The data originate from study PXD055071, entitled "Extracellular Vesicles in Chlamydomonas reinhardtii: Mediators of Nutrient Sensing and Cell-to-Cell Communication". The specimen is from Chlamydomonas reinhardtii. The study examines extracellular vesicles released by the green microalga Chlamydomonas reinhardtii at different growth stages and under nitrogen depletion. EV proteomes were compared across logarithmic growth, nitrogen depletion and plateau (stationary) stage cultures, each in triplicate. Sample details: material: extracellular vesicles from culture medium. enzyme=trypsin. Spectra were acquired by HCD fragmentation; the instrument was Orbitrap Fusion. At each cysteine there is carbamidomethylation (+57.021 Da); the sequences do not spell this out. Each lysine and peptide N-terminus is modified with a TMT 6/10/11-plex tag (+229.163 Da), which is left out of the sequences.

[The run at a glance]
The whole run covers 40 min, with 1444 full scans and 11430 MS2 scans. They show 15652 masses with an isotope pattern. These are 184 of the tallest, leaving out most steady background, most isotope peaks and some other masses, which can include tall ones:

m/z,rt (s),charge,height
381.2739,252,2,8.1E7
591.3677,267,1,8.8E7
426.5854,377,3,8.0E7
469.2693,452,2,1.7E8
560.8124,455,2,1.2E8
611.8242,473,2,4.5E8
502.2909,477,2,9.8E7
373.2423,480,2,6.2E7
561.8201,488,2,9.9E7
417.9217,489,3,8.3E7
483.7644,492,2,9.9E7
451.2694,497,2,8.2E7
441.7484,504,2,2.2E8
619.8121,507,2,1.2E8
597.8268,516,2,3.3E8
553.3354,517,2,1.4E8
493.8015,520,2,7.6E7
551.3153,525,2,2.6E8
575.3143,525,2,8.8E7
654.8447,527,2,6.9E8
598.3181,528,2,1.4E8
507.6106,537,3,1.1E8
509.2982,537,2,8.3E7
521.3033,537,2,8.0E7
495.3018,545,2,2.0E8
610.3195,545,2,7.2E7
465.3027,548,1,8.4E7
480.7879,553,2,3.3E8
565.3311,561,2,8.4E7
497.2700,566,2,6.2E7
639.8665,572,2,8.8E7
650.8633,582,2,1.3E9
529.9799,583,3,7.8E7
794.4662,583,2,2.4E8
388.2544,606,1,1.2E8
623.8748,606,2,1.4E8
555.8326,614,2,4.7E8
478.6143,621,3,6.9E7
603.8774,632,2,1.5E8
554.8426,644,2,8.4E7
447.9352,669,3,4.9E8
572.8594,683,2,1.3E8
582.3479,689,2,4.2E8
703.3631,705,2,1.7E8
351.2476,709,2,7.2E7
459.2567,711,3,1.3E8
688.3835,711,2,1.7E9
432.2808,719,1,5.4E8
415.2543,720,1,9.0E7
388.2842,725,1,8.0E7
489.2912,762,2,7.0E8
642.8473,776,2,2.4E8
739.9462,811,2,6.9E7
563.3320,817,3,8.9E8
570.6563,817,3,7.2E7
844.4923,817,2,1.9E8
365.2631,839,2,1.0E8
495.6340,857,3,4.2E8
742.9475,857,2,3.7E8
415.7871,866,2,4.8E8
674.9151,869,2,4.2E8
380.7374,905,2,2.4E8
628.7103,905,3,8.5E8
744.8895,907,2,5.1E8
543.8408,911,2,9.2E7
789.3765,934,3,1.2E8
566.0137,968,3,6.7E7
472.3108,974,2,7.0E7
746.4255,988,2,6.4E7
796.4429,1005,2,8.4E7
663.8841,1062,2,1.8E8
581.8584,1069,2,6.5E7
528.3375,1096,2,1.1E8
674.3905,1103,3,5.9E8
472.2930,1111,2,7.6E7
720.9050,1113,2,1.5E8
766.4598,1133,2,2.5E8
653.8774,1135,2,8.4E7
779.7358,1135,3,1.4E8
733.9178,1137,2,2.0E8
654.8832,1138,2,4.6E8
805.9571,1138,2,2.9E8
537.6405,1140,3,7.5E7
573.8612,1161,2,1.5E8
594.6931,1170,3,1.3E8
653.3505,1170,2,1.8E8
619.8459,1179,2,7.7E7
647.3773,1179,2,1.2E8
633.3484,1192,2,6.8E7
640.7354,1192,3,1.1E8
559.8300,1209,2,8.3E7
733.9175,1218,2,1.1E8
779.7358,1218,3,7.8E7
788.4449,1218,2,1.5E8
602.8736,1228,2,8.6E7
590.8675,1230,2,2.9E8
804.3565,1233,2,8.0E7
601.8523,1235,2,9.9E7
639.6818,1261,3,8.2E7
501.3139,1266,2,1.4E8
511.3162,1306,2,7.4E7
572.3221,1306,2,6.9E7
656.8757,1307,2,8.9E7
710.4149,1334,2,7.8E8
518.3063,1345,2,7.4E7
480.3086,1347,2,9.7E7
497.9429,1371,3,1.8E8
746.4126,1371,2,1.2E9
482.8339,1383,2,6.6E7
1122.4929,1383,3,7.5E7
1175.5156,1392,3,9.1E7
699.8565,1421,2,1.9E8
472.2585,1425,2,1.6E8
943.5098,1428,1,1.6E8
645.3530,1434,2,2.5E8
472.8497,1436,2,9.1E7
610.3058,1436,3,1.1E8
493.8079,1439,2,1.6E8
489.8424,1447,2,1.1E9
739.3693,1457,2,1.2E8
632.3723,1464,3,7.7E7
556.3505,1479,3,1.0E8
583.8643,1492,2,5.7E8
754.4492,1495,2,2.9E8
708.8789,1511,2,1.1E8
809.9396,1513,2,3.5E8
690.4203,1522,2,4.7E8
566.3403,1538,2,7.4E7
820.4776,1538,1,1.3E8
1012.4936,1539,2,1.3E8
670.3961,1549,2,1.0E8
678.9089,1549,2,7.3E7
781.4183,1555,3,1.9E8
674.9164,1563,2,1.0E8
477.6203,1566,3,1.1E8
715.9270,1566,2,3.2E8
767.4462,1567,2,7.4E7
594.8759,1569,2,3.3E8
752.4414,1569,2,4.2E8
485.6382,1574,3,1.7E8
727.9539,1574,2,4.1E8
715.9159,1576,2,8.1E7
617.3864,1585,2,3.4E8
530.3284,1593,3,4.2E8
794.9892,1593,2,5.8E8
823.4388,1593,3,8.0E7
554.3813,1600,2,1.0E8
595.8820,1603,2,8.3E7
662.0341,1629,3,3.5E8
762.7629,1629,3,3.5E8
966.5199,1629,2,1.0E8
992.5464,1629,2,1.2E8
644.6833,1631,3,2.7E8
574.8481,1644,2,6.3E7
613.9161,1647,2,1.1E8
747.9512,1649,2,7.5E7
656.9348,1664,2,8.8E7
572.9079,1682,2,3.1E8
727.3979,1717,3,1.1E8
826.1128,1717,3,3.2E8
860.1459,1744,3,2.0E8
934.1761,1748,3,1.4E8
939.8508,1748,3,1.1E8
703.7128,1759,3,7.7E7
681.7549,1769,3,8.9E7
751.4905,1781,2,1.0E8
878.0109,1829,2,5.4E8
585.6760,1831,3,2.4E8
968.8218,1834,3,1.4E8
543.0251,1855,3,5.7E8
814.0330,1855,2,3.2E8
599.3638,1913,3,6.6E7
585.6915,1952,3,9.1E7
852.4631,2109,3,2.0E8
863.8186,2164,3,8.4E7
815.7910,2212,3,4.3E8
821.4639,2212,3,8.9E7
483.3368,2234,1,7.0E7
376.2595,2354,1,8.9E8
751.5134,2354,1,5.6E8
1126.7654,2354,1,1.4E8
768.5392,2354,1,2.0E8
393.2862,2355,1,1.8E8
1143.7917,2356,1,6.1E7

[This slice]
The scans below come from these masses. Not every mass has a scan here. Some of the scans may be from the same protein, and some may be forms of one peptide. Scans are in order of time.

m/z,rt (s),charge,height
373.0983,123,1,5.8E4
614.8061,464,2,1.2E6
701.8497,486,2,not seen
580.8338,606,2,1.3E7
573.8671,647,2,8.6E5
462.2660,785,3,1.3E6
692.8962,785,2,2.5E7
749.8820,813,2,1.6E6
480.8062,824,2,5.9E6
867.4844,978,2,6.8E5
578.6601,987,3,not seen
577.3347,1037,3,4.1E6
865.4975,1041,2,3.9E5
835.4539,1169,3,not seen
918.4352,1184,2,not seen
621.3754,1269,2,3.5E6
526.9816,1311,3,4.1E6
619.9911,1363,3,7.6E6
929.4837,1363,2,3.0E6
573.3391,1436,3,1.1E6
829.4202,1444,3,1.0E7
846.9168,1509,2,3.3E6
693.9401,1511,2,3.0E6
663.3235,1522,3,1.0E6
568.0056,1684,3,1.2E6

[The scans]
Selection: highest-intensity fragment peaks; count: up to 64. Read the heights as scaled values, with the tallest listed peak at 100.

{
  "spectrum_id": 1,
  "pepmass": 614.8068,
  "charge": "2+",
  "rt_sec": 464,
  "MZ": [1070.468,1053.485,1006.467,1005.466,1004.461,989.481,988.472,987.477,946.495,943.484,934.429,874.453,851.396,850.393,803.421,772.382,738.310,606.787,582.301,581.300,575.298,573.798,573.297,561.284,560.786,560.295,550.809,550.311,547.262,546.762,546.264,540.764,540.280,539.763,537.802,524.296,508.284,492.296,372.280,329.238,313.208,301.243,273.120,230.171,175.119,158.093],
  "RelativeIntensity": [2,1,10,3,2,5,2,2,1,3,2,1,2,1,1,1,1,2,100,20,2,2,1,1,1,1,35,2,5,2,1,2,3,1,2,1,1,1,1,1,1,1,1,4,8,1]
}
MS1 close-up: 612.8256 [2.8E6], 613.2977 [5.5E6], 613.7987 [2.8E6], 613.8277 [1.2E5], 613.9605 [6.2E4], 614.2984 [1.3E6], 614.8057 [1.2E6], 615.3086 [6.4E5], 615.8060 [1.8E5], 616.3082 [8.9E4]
Assigned peaks:
175.119  y(1)
329.238  b(1)
158.093  y(1)-NH3
301.243  a(1)
372.280  a(2)
230.171  whole tag
Sequences that fit:
1. VACM[Oxidation]M[Oxidation]TVR | 0.90
From: Protochlorophyllide reductase, chloroplastic (PORA, Q39617)

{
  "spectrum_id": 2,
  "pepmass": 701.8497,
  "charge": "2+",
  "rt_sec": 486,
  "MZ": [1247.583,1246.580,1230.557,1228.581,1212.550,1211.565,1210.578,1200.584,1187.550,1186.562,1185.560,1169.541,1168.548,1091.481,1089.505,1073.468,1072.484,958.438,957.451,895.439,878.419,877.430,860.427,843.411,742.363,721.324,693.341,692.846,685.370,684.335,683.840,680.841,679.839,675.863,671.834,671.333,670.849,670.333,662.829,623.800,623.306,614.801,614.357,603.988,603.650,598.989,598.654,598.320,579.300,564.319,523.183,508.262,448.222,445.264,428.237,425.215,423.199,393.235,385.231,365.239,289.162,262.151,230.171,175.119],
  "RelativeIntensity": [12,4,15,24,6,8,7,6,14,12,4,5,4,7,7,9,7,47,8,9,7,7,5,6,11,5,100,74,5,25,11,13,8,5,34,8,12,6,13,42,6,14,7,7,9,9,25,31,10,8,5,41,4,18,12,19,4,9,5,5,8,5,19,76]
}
Assigned peaks:
175.119  y(1)
445.264  y(3)
895.439  y(7)
448.222  y(7)++
393.235  b(1)
508.262  b(2)
579.300  b(3)
742.363  b(4)
843.411  b(5)
958.438  b(6)
1072.484  b(7)
1228.581  b(8)
614.801  b(8)++
428.237  y(3)-NH3
877.430  y(7)-H2O
878.419  y(7)-NH3
1210.578  b(8)-H2O
1211.565  b(8)-NH3
365.239  a(1)
1200.584  a(8)
692.846  parent-H2O++
693.341  parent-NH3++
230.171  whole tag
Sequences that fit:
1. YDAYTDNRR | 0.99
From: Endoglucanase (CHLRE_17g730550v5, A0A2K3CQY0)

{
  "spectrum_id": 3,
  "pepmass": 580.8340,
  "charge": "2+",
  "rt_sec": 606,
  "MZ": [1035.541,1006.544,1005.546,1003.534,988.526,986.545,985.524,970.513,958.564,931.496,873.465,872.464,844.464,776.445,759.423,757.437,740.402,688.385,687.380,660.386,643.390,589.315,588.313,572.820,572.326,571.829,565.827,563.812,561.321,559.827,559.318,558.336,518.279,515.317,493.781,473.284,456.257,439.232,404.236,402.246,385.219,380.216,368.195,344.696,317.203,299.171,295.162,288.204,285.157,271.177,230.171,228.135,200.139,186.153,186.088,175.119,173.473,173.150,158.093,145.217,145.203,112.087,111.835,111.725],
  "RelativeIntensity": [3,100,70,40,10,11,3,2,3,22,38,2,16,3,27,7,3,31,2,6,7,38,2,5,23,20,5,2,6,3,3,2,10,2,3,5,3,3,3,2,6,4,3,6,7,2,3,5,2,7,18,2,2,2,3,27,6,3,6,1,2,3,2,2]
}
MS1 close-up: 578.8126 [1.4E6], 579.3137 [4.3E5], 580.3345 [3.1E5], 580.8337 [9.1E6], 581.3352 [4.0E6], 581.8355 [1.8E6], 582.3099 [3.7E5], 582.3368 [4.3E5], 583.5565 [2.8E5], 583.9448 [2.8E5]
Assigned peaks:
175.119  y(1)
288.204  y(2)
402.246  y(3)
473.284  y(4)
643.390  y(6)
757.437  y(7)
844.464  y(8)
317.203  b(1)
404.236  b(2)
518.279  b(3)
589.315  b(4)
688.385  b(5)
759.423  b(6)
873.465  b(7)
986.545  b(8)
158.093  y(1)-NH3
271.177  y(2)-NH3
385.219  y(3)-NH3
456.257  y(4)-NH3
740.402  y(7)-NH3
561.321  a(4)
660.386  a(5)
571.829  parent-H2O++
572.326  parent-NH3++
186.088  int. NA
200.139  int. NL-CO
228.135  int. NL
285.157  int. NAV
299.171  int. ANL
112.087  Imm-R-NH3
230.171  whole tag
Sequences that fit:
1. SSNAVANLR | 0.99
From: Uncharacterized protein (CHLRE_02g090050v5, A0A2K3E167)

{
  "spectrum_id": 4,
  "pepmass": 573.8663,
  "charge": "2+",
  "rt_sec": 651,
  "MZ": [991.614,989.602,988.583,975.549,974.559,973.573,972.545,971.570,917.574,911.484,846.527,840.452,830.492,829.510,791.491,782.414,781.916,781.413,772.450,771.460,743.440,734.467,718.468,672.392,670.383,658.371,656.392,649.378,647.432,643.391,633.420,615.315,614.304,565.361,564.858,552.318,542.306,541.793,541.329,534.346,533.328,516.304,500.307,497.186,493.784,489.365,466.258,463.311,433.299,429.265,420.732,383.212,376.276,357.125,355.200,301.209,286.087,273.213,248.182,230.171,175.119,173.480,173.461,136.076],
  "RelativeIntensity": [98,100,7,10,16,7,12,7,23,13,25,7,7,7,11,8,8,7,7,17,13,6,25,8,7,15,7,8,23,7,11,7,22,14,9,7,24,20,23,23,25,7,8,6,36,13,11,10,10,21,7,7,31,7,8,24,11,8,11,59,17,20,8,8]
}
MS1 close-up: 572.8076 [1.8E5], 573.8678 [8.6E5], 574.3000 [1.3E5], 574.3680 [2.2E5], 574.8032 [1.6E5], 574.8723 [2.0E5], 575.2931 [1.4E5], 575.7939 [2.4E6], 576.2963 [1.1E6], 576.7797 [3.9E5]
Assigned peaks:
376.276  y(1)
489.365  y(2)
647.432  y(4)
718.468  y(5)
846.527  y(6)
301.209  b(1)
429.265  b(2)
500.307  b(3)
658.371  b(5)
771.460  b(6)
829.510  y(6)-NH3
273.213  a(1)
564.858  parent-H2O++
565.361  parent-NH3++
230.171  whole tag
Sequences that fit:
1. AQAGTLK | 0.50
From: Uncharacterized protein (CHLRE_13g564500v5, A0A2K3CZ84), if the peptide is right

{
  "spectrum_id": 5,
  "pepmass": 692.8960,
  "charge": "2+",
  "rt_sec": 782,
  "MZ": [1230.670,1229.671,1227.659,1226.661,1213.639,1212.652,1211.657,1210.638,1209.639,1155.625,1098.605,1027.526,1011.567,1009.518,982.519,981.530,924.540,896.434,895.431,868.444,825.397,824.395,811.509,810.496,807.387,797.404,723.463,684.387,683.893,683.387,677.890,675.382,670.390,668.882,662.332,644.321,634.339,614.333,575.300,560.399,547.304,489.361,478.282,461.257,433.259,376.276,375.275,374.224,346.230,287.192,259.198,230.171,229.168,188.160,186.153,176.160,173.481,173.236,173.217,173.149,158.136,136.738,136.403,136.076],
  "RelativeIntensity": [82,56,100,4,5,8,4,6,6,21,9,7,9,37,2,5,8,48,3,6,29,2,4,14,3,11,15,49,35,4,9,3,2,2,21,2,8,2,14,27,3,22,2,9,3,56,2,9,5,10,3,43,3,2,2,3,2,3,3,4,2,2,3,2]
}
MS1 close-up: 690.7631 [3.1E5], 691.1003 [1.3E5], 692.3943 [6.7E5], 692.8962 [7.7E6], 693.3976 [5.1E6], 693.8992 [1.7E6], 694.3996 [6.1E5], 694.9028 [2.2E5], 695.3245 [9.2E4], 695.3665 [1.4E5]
Assigned peaks:
376.276  y(1)
489.361  y(2)
560.399  y(3)
723.463  y(4)
810.496  y(5)
924.540  y(6)
1011.567  y(7)
1098.605  y(8)
287.192  b(1)
374.224  b(2)
461.257  b(3)
575.300  b(4)
662.332  b(5)
825.397  b(6)
896.434  b(7)
1009.518  b(8)
644.321  b(5)-H2O
807.387  b(6)-H2O
259.198  a(1)
346.230  a(2)
433.259  a(3)
547.304  a(4)
634.339  a(5)
797.404  a(6)
868.444  a(7)
683.893  parent-H2O++
684.387  parent-NH3++
136.076  Imm-Y
230.171  whole tag
Sequences that fit:
1. GSSNSYAIK | 0.99
From: Small ribosomal subunit protein uS7 domain-containing protein (CHLRE_06g290950v5, A0A2K3DQA6)

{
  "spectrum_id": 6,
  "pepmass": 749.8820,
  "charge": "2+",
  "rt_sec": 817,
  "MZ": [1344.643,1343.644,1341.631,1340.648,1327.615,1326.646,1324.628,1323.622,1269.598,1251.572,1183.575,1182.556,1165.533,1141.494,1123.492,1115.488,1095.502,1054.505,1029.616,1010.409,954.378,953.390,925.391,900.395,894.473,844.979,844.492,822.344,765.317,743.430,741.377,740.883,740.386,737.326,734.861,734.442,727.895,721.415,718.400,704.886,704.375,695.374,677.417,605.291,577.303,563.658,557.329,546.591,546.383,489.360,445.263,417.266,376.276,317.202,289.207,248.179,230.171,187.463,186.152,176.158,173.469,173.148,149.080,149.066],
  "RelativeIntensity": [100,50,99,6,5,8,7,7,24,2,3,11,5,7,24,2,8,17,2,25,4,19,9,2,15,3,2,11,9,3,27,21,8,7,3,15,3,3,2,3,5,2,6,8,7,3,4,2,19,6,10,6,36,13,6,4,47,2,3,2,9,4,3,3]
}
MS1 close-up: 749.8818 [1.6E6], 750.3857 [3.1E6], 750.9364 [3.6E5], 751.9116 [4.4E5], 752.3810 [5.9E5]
Assigned peaks:
376.276  y(1)
489.360  y(2)
546.383  y(3)
677.417  y(4)
734.442  y(5)
894.473  y(6)
1054.505  y(7)
1182.556  y(8)
317.202  b(1)
445.263  b(2)
605.291  b(3)
765.317  b(4)
822.344  b(5)
953.390  b(6)
1010.409  b(7)
1123.492  b(8)
1165.533  y(8)-NH3
289.207  a(1)
417.266  a(2)
577.303  a(3)
737.326  a(4)
925.391  a(6)
1095.502  a(8)
740.883  parent-H2O++
741.377  parent-NH3++
230.171  whole tag
Sequences that fit:
1. SQCCGMGIK | 0.99
From: Pherophorin domain-containing protein (CHLRE_14g612633v5, A0A2K3CXE4)

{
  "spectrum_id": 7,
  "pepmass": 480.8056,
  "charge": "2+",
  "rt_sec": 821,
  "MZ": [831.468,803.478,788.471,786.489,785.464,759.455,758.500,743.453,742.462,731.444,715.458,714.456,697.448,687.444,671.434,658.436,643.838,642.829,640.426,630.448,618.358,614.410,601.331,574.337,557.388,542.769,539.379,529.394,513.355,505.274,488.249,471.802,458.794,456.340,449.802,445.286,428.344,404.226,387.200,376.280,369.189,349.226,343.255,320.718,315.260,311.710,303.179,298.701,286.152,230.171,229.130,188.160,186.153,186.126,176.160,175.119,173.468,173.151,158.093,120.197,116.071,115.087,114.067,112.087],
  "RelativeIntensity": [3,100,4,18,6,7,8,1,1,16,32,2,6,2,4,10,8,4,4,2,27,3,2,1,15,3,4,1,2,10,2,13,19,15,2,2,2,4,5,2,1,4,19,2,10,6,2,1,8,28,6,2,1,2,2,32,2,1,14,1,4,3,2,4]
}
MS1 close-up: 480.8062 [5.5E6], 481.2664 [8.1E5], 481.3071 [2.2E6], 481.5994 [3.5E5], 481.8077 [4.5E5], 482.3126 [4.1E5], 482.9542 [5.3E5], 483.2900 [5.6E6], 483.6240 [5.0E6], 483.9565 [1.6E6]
Assigned peaks:
175.119  y(1)
303.179  y(3)
404.226  y(4)
505.274  y(5)
618.358  y(6)
343.255  b(1)
456.340  b(2)
557.388  b(3)
658.436  b(4)
715.458  b(5)
786.489  b(6)
158.093  y(1)-NH3
229.130  y(2)-NH3
286.152  y(3)-NH3
387.200  y(4)-NH3
488.249  y(5)-NH3
601.331  y(6)-NH3
539.379  b(3)-H2O
640.426  b(4)-H2O
697.448  b(5)-H2O
315.260  a(1)
428.344  a(2)
529.394  a(3)
758.500  a(6)
471.802  parent-H2O++
112.087  Imm-R-NH3
230.171  whole tag
Sequences that fit:
1. LLTTGAR | 0.99
From: Small ribosomal subunit protein uS7 domain-containing protein (CHLRE_06g290950v5, A0A2K3DQA6)

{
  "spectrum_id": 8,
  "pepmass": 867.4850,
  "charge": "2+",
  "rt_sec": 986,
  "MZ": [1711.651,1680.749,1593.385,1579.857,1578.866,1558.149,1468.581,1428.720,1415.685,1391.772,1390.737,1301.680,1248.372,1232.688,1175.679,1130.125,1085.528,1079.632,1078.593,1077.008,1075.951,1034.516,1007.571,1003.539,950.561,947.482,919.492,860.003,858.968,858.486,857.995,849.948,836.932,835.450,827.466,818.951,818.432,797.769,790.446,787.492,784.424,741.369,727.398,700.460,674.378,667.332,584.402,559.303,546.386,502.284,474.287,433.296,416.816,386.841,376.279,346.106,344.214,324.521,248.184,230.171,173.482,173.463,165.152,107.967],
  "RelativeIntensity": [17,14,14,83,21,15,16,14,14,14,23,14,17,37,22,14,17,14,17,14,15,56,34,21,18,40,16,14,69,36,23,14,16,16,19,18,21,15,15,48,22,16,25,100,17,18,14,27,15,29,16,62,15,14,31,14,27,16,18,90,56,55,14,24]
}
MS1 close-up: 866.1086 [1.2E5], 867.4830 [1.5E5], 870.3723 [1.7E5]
Assigned peaks:
376.279  y(1)
433.296  y(2)
546.386  y(3)
700.460  y(5)
787.492  y(6)
950.561  y(7)
1007.571  y(8)
1175.679  y(10)
1232.688  y(11)
1390.737  y(13)
344.214  b(1)
502.284  b(3)
559.303  b(4)
727.398  b(6)
784.424  b(7)
947.482  b(8)
1034.516  b(9)
1301.680  b(12)
474.287  a(3)
919.492  a(8)
858.486  parent-H2O++
858.968  parent-NH3++
230.171  whole tag
Sequences that fit:
1. NGTGPAGYSPGIGK | 0.99
From: Chlorophyll a-b binding protein, chloroplastic (lhcb5, Q9FEK6)

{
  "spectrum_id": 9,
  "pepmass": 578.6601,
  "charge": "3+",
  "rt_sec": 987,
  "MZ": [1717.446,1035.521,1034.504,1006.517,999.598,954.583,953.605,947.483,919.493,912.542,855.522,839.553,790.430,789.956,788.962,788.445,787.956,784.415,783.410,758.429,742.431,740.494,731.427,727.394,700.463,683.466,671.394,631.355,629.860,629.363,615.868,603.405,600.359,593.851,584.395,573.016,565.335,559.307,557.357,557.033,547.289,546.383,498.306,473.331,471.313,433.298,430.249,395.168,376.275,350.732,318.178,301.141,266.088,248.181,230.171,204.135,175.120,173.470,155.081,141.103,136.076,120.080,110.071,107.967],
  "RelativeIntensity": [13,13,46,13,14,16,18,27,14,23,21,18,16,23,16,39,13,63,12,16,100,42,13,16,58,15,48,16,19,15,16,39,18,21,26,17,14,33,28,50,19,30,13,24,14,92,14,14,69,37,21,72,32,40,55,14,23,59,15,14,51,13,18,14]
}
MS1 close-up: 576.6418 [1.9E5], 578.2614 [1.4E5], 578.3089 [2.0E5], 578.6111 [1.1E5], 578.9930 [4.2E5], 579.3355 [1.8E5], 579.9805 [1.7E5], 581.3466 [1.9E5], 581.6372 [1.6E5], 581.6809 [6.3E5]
The same neutral mass as scan 8, at another charge and at about the same time. Recurring here: that scan's b(6), b(7), b(8), b(9), y(1), y(2), y(3) and y(5).
Assigned peaks:
376.275  y(1)
433.298  y(2)
546.383  y(3)
603.405  y(4)
700.463  y(5)
350.732  y(5)++
559.307  b(4)
727.394  b(6)
784.415  b(7)
947.483  b(8)
1034.504  b(9)
1006.517  a(9)
136.076  Imm-Y
230.171  whole tag
Sequences that fit:
1. NGTGPAGYSPGIGK | 0.99
From: Chlorophyll a-b binding protein, chloroplastic (lhcb5, Q9FEK6)

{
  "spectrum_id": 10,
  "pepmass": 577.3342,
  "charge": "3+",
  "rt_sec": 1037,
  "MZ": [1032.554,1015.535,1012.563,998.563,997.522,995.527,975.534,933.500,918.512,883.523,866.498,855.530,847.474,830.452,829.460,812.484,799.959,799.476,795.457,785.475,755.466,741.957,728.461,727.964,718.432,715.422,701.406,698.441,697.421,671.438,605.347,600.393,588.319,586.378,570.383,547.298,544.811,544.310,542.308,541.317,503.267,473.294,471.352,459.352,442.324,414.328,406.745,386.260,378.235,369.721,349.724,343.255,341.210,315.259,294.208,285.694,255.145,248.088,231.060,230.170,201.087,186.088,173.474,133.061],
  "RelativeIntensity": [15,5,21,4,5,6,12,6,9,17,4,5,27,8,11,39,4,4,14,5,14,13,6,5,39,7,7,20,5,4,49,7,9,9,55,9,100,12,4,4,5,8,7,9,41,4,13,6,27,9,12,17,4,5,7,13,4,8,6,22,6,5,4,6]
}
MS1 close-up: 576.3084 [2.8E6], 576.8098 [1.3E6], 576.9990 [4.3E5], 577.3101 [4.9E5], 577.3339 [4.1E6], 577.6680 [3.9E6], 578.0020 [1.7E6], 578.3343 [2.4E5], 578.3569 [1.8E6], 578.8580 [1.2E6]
Assigned peaks:
133.061  y(1)
248.088  y(2)
605.347  y(3)
718.432  y(4)
847.474  y(5)
918.512  y(6)
975.534  y(7)
1032.554  y(8)
343.255  b(1)
442.324  b(2)
570.383  b(3)
698.441  b(4)
755.466  b(5)
812.484  b(6)
883.523  b(7)
1012.563  b(8)
741.957  b(10)++
799.476  b(11)++
231.060  y(2)-NH3
588.319  y(3)-NH3
701.406  y(4)-NH3
829.460  y(5)-H2O
830.452  y(5)-NH3
1015.535  y(8)-NH3
795.457  b(6)-NH3
866.498  b(7)-NH3
315.259  a(1)
414.328  a(2)
855.530  a(7)
186.088  int. QG
201.087  int. AE
471.352  int. LK
473.294  int. KD
586.378  int. LKD
600.393  int. ELK
715.422  int. ELKD
230.170  whole tag
Sequences that fit:
1. LVQQGGAELKDN | 0.99
From: Uncharacterized protein (CHLRE_02g145900v5, A8J0X1)

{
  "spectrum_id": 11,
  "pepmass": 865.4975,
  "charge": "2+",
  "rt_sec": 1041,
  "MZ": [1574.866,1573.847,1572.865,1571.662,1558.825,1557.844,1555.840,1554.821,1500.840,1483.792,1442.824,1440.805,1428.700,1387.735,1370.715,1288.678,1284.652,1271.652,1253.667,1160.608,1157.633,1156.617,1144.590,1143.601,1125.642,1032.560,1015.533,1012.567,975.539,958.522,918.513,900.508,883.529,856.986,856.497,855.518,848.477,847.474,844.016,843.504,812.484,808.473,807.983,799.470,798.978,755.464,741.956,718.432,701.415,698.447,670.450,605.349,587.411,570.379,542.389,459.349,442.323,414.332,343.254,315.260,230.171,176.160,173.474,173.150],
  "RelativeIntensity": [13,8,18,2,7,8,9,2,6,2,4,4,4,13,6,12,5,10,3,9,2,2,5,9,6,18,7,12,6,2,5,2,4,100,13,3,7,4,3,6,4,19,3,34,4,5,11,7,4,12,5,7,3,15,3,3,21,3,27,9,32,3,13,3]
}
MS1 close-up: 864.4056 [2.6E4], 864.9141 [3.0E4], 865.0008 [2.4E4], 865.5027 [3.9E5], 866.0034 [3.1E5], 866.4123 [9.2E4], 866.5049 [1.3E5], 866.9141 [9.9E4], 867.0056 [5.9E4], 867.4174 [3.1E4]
Same neutral mass as scan 10, at another charge and at about the same time. Shared peaks include that scan's b(10)++, b(11)++, y(3), y(4), y(5), y(6), y(7) and y(8).
Assigned peaks:
605.349  y(3)
718.432  y(4)
847.474  y(5)
918.513  y(6)
975.539  y(7)
1032.560  y(8)
1160.608  y(9)
1288.678  y(10)
1387.735  y(11)
343.254  b(1)
442.323  b(2)
570.379  b(3)
698.447  b(4)
755.464  b(5)
812.484  b(6)
883.529  b(7)
1012.567  b(8)
1125.642  b(9)
741.956  b(10)++
799.470  b(11)++
701.415  y(4)-NH3
900.508  y(6)-H2O
958.522  y(7)-NH3
1015.533  y(8)-NH3
1143.601  y(9)-NH3
1271.652  y(10)-NH3
1370.715  y(11)-NH3
315.260  a(1)
414.332  a(2)
542.389  a(3)
670.450  a(4)
856.497  parent-H2O++
856.986  parent-NH3++
230.171  whole tag
Sequences that fit:
1. LVQQGGAELKDN | 0.99
From: Uncharacterized protein (CHLRE_02g145900v5, A8J0X1)

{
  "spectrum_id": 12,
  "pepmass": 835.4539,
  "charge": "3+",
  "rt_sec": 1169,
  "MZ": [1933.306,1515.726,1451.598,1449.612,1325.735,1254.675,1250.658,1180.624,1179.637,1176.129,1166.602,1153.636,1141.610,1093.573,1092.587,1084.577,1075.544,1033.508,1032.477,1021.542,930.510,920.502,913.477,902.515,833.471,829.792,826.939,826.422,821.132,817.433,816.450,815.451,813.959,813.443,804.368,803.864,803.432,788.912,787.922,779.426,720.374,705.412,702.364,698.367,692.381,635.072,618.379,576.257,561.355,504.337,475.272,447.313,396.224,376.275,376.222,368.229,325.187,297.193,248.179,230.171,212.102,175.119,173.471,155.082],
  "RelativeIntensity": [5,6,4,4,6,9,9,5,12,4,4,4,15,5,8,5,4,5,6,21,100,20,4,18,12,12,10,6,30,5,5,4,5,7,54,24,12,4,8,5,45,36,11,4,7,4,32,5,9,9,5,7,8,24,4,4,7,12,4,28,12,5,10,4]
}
Assigned peaks:
376.275  y(1)
447.313  y(2)
504.337  y(3)
561.355  y(4)
618.379  y(5)
705.412  y(6)
833.471  y(7)
920.502  y(8)
1021.542  y(9)
1092.587  y(10)
1250.658  y(12)
787.922  y(16)++
475.272  b(3)
720.374  b(6)
817.433  b(7)
930.510  b(8)
1084.577  b(10)
1141.610  b(11)
1325.735  b(13)
815.451  y(7)-H2O
816.450  y(7)-NH3
702.364  b(6)-H2O
692.381  a(6)
902.515  a(8)
155.082  int. PG
212.102  int. PGG
325.187  int. LPGG
396.224  int. PGGIA
230.171  whole tag
Sequences that fit:
1. SSASGTPLPGGIASATSQSGGGAK | 0.99
From: Uncharacterized protein (CHLRE_13g564500v5, A0A2K3CZ84)

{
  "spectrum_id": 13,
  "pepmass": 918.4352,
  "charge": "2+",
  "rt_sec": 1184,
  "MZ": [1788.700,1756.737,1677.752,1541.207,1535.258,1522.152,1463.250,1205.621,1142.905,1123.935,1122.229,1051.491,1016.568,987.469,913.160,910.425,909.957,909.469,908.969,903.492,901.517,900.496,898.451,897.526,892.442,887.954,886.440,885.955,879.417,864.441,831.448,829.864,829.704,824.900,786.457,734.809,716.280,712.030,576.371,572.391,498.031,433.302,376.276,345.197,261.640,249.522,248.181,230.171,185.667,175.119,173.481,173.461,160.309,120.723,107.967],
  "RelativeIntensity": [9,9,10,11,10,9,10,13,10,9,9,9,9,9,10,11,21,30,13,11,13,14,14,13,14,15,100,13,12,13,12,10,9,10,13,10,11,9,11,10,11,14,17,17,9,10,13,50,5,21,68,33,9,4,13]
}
Assigned peaks: no ion series assigned
Sequences that fit: not identified

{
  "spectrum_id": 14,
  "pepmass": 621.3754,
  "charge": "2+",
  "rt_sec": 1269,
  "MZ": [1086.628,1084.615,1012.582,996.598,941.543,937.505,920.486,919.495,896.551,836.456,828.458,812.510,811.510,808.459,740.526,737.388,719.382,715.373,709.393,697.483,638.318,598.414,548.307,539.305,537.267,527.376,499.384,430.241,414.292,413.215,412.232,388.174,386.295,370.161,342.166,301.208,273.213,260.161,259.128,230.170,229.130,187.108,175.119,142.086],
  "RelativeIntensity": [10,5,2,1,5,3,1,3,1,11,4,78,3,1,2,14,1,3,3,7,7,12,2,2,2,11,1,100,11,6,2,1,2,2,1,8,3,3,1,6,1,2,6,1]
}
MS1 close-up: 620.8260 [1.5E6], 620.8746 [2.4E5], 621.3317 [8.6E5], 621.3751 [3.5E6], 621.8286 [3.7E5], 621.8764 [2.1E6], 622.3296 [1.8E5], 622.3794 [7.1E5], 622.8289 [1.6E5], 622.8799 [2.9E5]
Assigned peaks:
175.119  y(1)
430.241  y(4)
715.373  y(7)
828.458  y(8)
941.543  y(9)
301.208  b(1)
414.292  b(2)
527.376  b(3)
598.414  b(4)
697.483  b(5)
812.510  b(6)
996.598  b(8)
229.130  y(2)-NH3
412.232  y(4)-H2O
413.215  y(4)-NH3
273.213  a(1)
386.295  a(2)
499.384  a(3)
230.170  whole tag
Sequences that fit:
1. ALLAVDPSAR | 0.99
From: Protein kinase domain-containing protein (CHLRE_12g538300v5, A0A2K3D5B0)

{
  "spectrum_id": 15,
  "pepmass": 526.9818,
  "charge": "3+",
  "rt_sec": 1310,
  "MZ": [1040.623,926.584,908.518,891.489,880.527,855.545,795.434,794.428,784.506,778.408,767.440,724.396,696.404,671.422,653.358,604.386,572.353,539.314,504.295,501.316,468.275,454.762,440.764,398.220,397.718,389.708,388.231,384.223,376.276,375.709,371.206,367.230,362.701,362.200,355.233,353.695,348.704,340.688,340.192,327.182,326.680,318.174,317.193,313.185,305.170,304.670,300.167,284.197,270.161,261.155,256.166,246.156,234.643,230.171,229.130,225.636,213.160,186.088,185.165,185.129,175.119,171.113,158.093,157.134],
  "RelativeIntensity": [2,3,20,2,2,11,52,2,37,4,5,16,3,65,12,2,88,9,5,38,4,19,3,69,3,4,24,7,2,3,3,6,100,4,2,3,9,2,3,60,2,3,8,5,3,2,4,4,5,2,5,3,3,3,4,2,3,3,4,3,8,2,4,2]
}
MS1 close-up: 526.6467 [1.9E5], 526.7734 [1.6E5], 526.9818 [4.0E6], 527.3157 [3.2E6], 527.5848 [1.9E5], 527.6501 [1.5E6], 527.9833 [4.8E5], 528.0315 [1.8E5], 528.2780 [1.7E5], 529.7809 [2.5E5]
Assigned peaks:
175.119  y(1)
246.156  y(2)
317.193  y(3)
388.231  y(4)
501.316  y(5)
572.353  y(6)
671.422  y(7)
784.506  y(8)
855.545  y(9)
926.584  y(10)
1040.623  y(11)
367.230  b(1)
468.275  b(2)
234.643  b(2)++
539.314  b(3)
270.161  b(3)++
653.358  b(4)
327.182  b(4)++
724.396  b(5)
362.701  b(5)++
795.434  b(6)
398.220  b(6)++
908.518  b(7)
454.762  b(7)++
504.295  b(8)++
158.093  y(1)-NH3
229.130  y(2)-NH3
300.167  y(3)-NH3
371.206  y(4)-NH3
225.636  b(2)-H2O++
261.155  b(3)-H2O++
318.174  b(4)-H2O++
353.695  b(5)-H2O++
778.408  b(6)-NH3
389.708  b(6)-NH3++
891.489  b(7)-NH3
696.404  a(5)
767.440  a(6)
880.527  a(7)
157.134  int. AL-CO
171.113  int. VA
185.129  int. AL
185.165  int. LV-CO
186.088  int. AN
213.160  int. LV
256.166  int. AAL
284.197  int. ALV
355.233  int. AALV
230.171  whole tag
Sequences that fit:
1. HTANAALVALAAAR | 0.99
From: Endoglucanase (CHLRE_17g730550v5, A0A2K3CQY0)

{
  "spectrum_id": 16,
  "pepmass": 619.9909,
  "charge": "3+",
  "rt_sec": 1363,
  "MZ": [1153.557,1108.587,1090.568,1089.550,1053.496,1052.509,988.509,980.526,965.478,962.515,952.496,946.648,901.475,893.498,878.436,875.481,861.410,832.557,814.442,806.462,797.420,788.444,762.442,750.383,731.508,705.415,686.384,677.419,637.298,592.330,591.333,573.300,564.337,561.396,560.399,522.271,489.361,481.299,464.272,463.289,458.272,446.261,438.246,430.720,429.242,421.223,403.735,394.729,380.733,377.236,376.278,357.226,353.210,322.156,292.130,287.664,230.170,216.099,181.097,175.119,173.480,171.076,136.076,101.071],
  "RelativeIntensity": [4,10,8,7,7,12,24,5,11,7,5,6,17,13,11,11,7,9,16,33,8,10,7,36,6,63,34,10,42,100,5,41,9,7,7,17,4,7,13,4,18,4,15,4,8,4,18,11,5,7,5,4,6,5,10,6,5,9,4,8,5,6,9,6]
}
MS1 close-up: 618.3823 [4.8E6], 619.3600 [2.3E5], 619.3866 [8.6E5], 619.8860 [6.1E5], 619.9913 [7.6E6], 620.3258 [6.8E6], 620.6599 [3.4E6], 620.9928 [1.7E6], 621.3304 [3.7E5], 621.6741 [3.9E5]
Assigned peaks:
175.119  y(1)
322.156  y(2)
421.223  y(3)
522.271  y(4)
637.298  y(5)
750.383  y(6)
878.436  y(7)
965.478  y(8)
1052.509  y(9)
1153.557  y(10)
377.236  b(1)
464.272  b(2)
592.330  b(3)
705.415  b(4)
806.462  b(5)
893.498  b(6)
980.526  b(7)
1108.587  b(8)
357.226  y(3)-CH4SO
458.272  y(4)-CH4SO
573.300  y(5)-CH4SO
686.384  y(6)-CH4SO
814.442  y(7)-CH4SO
861.410  y(7)-NH3
430.720  y(7)-H2O++
901.475  y(8)-CH4SO
988.509  y(9)-CH4SO
1089.550  y(10)-CH4SO
446.261  b(2)-H2O
788.444  b(5)-H2O
875.481  b(6)-H2O
962.515  b(7)-H2O
1090.568  b(8)-H2O
564.337  a(3)
677.419  a(4)
216.099  int. SQ
101.071  Imm-Q
230.170  whole tag
Sequences that fit:
1. FSQLTSSQLDTVM[Oxidation]R | 0.99
From: Small ribosomal subunit protein uS13 (RPS18, P49202)

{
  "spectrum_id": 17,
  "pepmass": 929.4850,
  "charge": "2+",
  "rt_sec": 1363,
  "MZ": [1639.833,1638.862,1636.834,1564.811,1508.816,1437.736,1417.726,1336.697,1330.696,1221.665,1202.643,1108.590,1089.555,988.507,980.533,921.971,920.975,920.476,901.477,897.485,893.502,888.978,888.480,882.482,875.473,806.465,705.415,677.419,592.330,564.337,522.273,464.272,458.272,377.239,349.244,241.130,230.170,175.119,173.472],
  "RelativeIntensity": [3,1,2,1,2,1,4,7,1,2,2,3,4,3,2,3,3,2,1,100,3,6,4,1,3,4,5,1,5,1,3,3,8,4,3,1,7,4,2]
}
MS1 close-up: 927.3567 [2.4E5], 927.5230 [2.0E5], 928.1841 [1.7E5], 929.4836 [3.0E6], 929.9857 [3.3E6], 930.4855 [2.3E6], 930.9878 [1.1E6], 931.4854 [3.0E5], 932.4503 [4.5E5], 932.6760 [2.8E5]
The same neutral mass as scan 16, at another charge and at about the same time. The peaks in common include scan 16's b(3), b(4), b(5), b(6), b(7), b(8), y(1) and y(4).
Assigned peaks:
175.119  y(1)
522.273  y(4)
377.239  b(1)
464.272  b(2)
592.330  b(3)
705.415  b(4)
806.465  b(5)
893.502  b(6)
980.533  b(7)
1108.590  b(8)
1221.665  b(9)
1336.697  b(10)
1437.736  b(11)
458.272  y(4)-CH4SO
901.477  y(8)-CH4SO
988.507  y(9)-CH4SO
1089.555  y(10)-CH4SO
1202.643  y(11)-CH4SO
1330.696  y(12)-CH4SO
1417.726  y(13)-CH4SO
875.473  b(6)-H2O
349.244  a(1)
564.337  a(3)
677.419  a(4)
897.485  parent-CH4SO++
920.476  parent-H2O++
920.975  parent-NH3++
230.170  whole tag
Sequences that fit:
1. FSQLTSSQLDTVM[Oxidation]R | 0.99
From: Small ribosomal subunit protein uS13 (RPS18, P49202)

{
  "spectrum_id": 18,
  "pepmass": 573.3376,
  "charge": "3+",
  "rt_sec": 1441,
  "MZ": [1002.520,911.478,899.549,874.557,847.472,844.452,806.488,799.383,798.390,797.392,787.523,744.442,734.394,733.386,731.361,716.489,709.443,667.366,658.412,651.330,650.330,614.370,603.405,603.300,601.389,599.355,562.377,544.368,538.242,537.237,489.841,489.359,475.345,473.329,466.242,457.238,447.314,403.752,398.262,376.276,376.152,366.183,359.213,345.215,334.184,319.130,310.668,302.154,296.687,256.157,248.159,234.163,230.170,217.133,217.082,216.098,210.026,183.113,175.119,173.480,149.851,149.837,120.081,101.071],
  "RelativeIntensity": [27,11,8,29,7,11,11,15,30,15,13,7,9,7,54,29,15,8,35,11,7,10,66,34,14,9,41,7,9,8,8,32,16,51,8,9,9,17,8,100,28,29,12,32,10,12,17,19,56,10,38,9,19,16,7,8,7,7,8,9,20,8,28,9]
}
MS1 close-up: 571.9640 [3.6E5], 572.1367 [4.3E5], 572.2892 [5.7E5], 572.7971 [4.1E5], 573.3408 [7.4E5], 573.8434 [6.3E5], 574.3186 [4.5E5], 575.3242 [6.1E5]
Assigned peaks:
376.276  y(1)
489.359  y(2)
603.405  y(3)
716.489  y(4)
787.523  y(5)
874.557  y(6)
359.213  b(1)
603.300  b(3)
731.361  b(4)
844.452  b(5)
1002.520  b(7)
667.366  b(4)-CH4SO
101.071  Imm-Q
230.170  whole tag
Sequences that fit:
1. EPM[Oxidation]QLSAINIK | 0.99
From: Uncharacterized protein (CHLRE_02g103300v5, A0A2K3E2F5)

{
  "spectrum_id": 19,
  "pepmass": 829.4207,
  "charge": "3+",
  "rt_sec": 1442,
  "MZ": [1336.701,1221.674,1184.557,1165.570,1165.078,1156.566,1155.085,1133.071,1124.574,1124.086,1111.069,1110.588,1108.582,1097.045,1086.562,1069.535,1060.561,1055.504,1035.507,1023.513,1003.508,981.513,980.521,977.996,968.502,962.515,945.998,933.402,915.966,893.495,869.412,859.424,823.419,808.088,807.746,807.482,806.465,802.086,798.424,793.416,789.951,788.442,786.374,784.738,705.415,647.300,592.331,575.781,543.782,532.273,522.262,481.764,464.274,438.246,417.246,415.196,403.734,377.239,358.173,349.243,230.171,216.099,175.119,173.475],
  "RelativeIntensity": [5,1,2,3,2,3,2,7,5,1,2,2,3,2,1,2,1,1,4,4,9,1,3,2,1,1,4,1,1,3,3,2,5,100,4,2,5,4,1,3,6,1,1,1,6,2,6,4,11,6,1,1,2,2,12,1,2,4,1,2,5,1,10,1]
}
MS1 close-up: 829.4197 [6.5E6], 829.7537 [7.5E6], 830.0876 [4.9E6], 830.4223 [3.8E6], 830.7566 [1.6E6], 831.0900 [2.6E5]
Compared with scan 17, this peptide measures about 628.28 Da heavier. The peaks in common include that scan's b(4), b(5), b(6), b(7), b(8), b(9), b(10) and y(1).
Assigned peaks:
175.119  y(1)
417.246  y(3)
532.273  y(4)
647.300  y(5)
575.781  y(9)++
1055.504  y(18)++
377.239  b(1)
464.274  b(2)
592.331  b(3)
705.415  b(4)
806.465  b(5)
893.495  b(6)
980.521  b(7)
1108.582  b(8)
1221.674  b(9)
1336.701  b(10)
977.996  b(15)++
1035.507  b(16)++
1156.566  b(18)++
786.374  y(6)-NH3
933.402  y(7)-NH3
1086.562  y(9)-CH4SO
543.782  y(9)-CH4SO++
1023.513  y(18)-CH4SO++
962.515  b(7)-H2O
349.243  a(1)
808.088  parent-CH4SO+++
823.419  parent-H2O+++
230.171  whole tag
Sequences that fit:
1. FSQLTSSQLDTVM[Oxidation]RDDLER | 0.99
From: Small ribosomal subunit protein uS13 (RPS18, P49202)

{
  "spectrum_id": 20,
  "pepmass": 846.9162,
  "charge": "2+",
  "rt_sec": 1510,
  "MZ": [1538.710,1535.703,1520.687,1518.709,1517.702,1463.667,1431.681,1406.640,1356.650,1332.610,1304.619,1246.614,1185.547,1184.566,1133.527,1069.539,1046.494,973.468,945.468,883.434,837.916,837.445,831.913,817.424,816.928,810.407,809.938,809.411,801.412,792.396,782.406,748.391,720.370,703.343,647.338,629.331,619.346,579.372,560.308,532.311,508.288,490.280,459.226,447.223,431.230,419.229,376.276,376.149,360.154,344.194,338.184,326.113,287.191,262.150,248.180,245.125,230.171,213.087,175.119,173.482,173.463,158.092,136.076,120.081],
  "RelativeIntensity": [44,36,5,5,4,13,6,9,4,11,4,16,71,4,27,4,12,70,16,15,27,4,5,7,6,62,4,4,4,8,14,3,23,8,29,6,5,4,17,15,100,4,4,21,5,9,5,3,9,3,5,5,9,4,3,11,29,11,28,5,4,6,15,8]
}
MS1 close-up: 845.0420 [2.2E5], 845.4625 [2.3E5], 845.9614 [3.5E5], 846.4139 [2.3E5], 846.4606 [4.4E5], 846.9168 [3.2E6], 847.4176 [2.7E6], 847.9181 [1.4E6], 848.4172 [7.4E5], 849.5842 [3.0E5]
Assigned peaks:
175.119  y(1)
262.150  y(2)
508.288  y(4)
720.370  y(6)
883.434  y(7)
1046.494  y(8)
1133.527  y(9)
1246.614  y(10)
1406.640  y(11)
287.191  b(1)
447.223  b(2)
560.308  b(3)
647.338  b(4)
810.407  b(5)
973.468  b(6)
1185.547  b(8)
1332.610  b(9)
1431.681  b(10)
1518.709  b(11)
158.092  y(1)-NH3
245.125  y(2)-NH3
344.194  y(3)-NH3
490.280  y(4)-H2O
703.343  y(6)-NH3
629.331  b(4)-H2O
792.396  b(5)-H2O
419.229  a(2)
532.311  a(3)
619.346  a(4)
782.406  a(5)
945.468  a(6)
1304.619  a(9)
837.916  parent-H2O++
213.087  int. PD
360.154  int. PDF
376.149  int. YPD
459.226  int. PDFV
120.081  Imm-F
136.076  Imm-Y
230.171  whole tag
Sequences that fit:
1. GCLSYYPDFVSR | 0.99
From: Uncharacterized protein (CHLRE_01g001400v5, A8JD49)

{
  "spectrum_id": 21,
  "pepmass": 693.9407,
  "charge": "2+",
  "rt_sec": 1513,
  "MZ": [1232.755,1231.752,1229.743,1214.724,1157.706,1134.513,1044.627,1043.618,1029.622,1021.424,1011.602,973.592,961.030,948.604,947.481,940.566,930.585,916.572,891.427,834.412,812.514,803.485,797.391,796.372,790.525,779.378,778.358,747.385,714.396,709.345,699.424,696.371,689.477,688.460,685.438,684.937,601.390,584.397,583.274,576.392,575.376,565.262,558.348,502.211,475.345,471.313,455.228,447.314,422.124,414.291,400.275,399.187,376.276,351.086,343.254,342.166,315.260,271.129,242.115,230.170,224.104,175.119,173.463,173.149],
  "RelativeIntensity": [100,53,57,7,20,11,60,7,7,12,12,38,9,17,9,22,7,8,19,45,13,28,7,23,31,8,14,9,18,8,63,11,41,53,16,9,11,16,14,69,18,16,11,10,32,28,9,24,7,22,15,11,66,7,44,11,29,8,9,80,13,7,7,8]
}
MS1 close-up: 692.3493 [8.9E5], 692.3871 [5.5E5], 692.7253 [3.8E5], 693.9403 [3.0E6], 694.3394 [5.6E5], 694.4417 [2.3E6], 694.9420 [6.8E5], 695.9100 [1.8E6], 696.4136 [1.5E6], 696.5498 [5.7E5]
Assigned peaks:
376.276  y(1)
447.314  y(2)
575.376  y(3)
688.460  y(4)
803.485  y(5)
916.572  y(6)
973.592  y(7)
1044.627  y(8)
343.254  b(1)
414.291  b(2)
471.313  b(3)
584.397  b(4)
699.424  b(5)
812.514  b(6)
940.566  b(7)
1011.602  b(8)
558.348  y(3)-NH3
315.260  a(1)
684.937  parent-H2O++
230.170  whole tag
Sequences that fit:
1. IAGIDLQAK | 0.99
From: Importin N-terminal domain-containing protein (CHLRE_01g034000v5, A0A2K3E702)

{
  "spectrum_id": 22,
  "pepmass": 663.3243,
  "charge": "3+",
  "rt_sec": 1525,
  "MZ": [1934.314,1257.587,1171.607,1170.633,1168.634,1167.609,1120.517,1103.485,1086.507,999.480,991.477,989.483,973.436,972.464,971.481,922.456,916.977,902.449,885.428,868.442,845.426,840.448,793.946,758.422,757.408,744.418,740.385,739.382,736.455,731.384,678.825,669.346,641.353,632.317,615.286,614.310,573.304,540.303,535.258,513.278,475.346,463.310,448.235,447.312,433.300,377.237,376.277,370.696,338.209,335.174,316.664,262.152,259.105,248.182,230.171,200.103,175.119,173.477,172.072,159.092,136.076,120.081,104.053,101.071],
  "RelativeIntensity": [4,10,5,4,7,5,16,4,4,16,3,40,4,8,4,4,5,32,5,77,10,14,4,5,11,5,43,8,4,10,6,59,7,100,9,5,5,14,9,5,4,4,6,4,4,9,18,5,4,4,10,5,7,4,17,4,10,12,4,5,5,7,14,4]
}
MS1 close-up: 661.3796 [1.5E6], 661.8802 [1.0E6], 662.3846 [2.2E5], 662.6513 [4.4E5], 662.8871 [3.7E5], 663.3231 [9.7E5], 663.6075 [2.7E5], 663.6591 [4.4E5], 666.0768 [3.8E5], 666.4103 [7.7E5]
Assigned peaks:
175.119  y(1)
262.152  y(2)
448.235  y(3)
535.258  y(4)
632.317  y(5)
316.664  y(5)++
731.384  y(6)
845.426  y(7)
902.449  y(8)
989.483  y(9)
1120.517  y(10)
377.237  b(1)
540.303  b(2)
669.346  b(3)
740.385  b(4)
868.442  b(5)
999.480  b(6)
1086.507  b(7)
1257.587  b(9)
614.310  y(5)-H2O
615.286  y(5)-NH3
885.428  y(8)-NH3
971.481  y(9)-H2O
972.464  y(9)-NH3
1103.485  y(10)-NH3
641.353  a(3)
840.448  a(5)
172.072  int. GN
200.103  int. AQ
259.105  int. SGN
101.071  Imm-Q
104.053  Imm-M
120.081  Imm-F
136.076  Imm-Y
159.092  Imm-W
230.171  whole tag
Sequences that fit:
1. FYEAQMSGNVPSWSR | 0.99
From: Endoglucanase (CHLRE_17g730550v5, A0A2K3CQY0)

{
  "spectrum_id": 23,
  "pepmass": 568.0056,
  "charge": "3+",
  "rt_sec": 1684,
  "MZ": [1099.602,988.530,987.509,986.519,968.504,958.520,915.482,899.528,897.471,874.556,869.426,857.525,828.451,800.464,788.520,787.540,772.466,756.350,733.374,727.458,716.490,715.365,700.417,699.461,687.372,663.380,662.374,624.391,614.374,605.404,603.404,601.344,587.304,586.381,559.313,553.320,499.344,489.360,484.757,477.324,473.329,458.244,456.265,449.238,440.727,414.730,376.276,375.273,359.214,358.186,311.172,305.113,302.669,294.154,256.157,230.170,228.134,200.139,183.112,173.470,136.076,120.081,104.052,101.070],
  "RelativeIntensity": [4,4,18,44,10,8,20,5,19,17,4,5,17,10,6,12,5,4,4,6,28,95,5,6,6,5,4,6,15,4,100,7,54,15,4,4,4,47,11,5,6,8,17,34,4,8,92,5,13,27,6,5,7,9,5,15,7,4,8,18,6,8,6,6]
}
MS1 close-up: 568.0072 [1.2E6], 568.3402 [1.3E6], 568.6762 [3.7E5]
Relative to scan 18, the neutral mass is about 16.00 Da lighter. Shared peaks include that scan's b(1), y(1), y(2), y(3), y(4) and y(6). Shifted by that mass: that scan's b(3) to 587.304, b(4) to 715.365, b(5) to 828.451, b(7) to 986.519.
Assigned peaks:
376.276  y(1)
489.360  y(2)
603.404  y(3)
716.490  y(4)
874.556  y(6)
359.214  b(1)
456.265  b(2)
587.304  b(3)
715.365  b(4)
828.451  b(5)
915.482  b(6)
986.519  b(7)
1099.602  b(8)
586.381  y(3)-NH3
699.461  y(4)-NH3
857.525  y(6)-NH3
897.471  b(6)-H2O
968.504  b(7)-H2O
559.313  a(3)
687.372  a(4)
958.520  a(7)
200.139  int. IN-CO
228.134  int. IN
101.070  Imm-Q
104.052  Imm-M
230.170  whole tag
Sequences that fit:
1. EPMQLSAINIK | 0.99
From: Uncharacterized protein (CHLRE_02g103300v5, A0A2K3E2F5)

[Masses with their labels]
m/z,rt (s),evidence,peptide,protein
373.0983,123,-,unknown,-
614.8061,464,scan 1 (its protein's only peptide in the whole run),VACM[Oxidation]M[Oxidation]TVR,PORA (rests on one peptide)
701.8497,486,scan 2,YDAYTDNRR,Endoglucanase (A0A2K3CQY0)
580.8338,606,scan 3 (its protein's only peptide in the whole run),SSNAVANLR,Uncharacterized protein (A0A2K3E167) (rests on one peptide)
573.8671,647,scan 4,AQAGTLK (uncertain),"Uncharacterized protein (A0A2K3CZ84), if the peptide is right"
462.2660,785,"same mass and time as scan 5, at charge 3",GSSNSYAIK,Small ribosomal subunit protein uS7 domain-containing protein (A0A2K3DQA6)
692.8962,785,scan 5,GSSNSYAIK,Small ribosomal subunit protein uS7 domain-containing protein (A0A2K3DQA6)
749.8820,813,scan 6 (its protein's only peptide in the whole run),SQCCGMGIK,Pherophorin domain-containing protein (A0A2K3CXE4) (rests on one peptide)
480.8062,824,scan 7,LLTTGAR,Small ribosomal subunit protein uS7 domain-containing protein (A0A2K3DQA6)
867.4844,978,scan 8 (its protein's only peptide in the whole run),NGTGPAGYSPGIGK,lhcb5 (rests on one peptide)
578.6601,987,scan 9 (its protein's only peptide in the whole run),NGTGPAGYSPGIGK,lhcb5 (rests on one peptide)
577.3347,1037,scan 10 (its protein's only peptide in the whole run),LVQQGGAELKDN,Uncharacterized protein (A8J0X1) (rests on one peptide)
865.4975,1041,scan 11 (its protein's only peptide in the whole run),LVQQGGAELKDN,Uncharacterized protein (A8J0X1) (rests on one peptide)
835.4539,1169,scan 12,SSASGTPLPGGIASATSQSGGGAK,Uncharacterized protein (A0A2K3CZ84)
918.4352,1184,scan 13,unknown,-
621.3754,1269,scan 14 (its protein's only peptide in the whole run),ALLAVDPSAR,Protein kinase domain-containing protein (A0A2K3D5B0) (rests on one peptide)
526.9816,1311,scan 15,HTANAALVALAAAR,Endoglucanase (A0A2K3CQY0)
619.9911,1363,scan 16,FSQLTSSQLDTVM[Oxidation]R,RPS18
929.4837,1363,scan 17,FSQLTSSQLDTVM[Oxidation]R,RPS18
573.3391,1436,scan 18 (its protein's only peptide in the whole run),EPM[Oxidation]QLSAINIK,Uncharacterized protein (A0A2K3E2F5) (rests on one peptide)
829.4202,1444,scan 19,FSQLTSSQLDTVM[Oxidation]RDDLER,RPS18
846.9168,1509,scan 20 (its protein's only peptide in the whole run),GCLSYYPDFVSR,Uncharacterized protein (A8JD49) (rests on one peptide)
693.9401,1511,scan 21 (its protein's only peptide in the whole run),IAGIDLQAK,Importin N-terminal domain-containing protein (A0A2K3E702) (rests on one peptide)
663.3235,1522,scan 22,FYEAQMSGNVPSWSR,Endoglucanase (A0A2K3CQY0)
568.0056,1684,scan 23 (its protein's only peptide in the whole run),EPMQLSAINIK,Uncharacterized protein (A0A2K3E2F5) (rests on one peptide)

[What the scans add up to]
- Scans 2, 15 and 22: 3 peptides of Endoglucanase (CHLRE_17g730550v5, A0A2K3CQY0). These scans cover residues 37-51, 379-392 and 487-495 of its 814 residues.
- Scans 5 and 7: 2 peptides of Small ribosomal subunit protein uS7 domain-containing protein (CHLRE_06g290950v5, A0A2K3DQA6). These scans cover residues 142-148 and 172-180 of its 193 residues.
- Scans 16, 17 and 19: 2 peptides of Small ribosomal subunit protein uS13 (RPS18, P49202). These scans cover residues 96-114 of its 153 residues.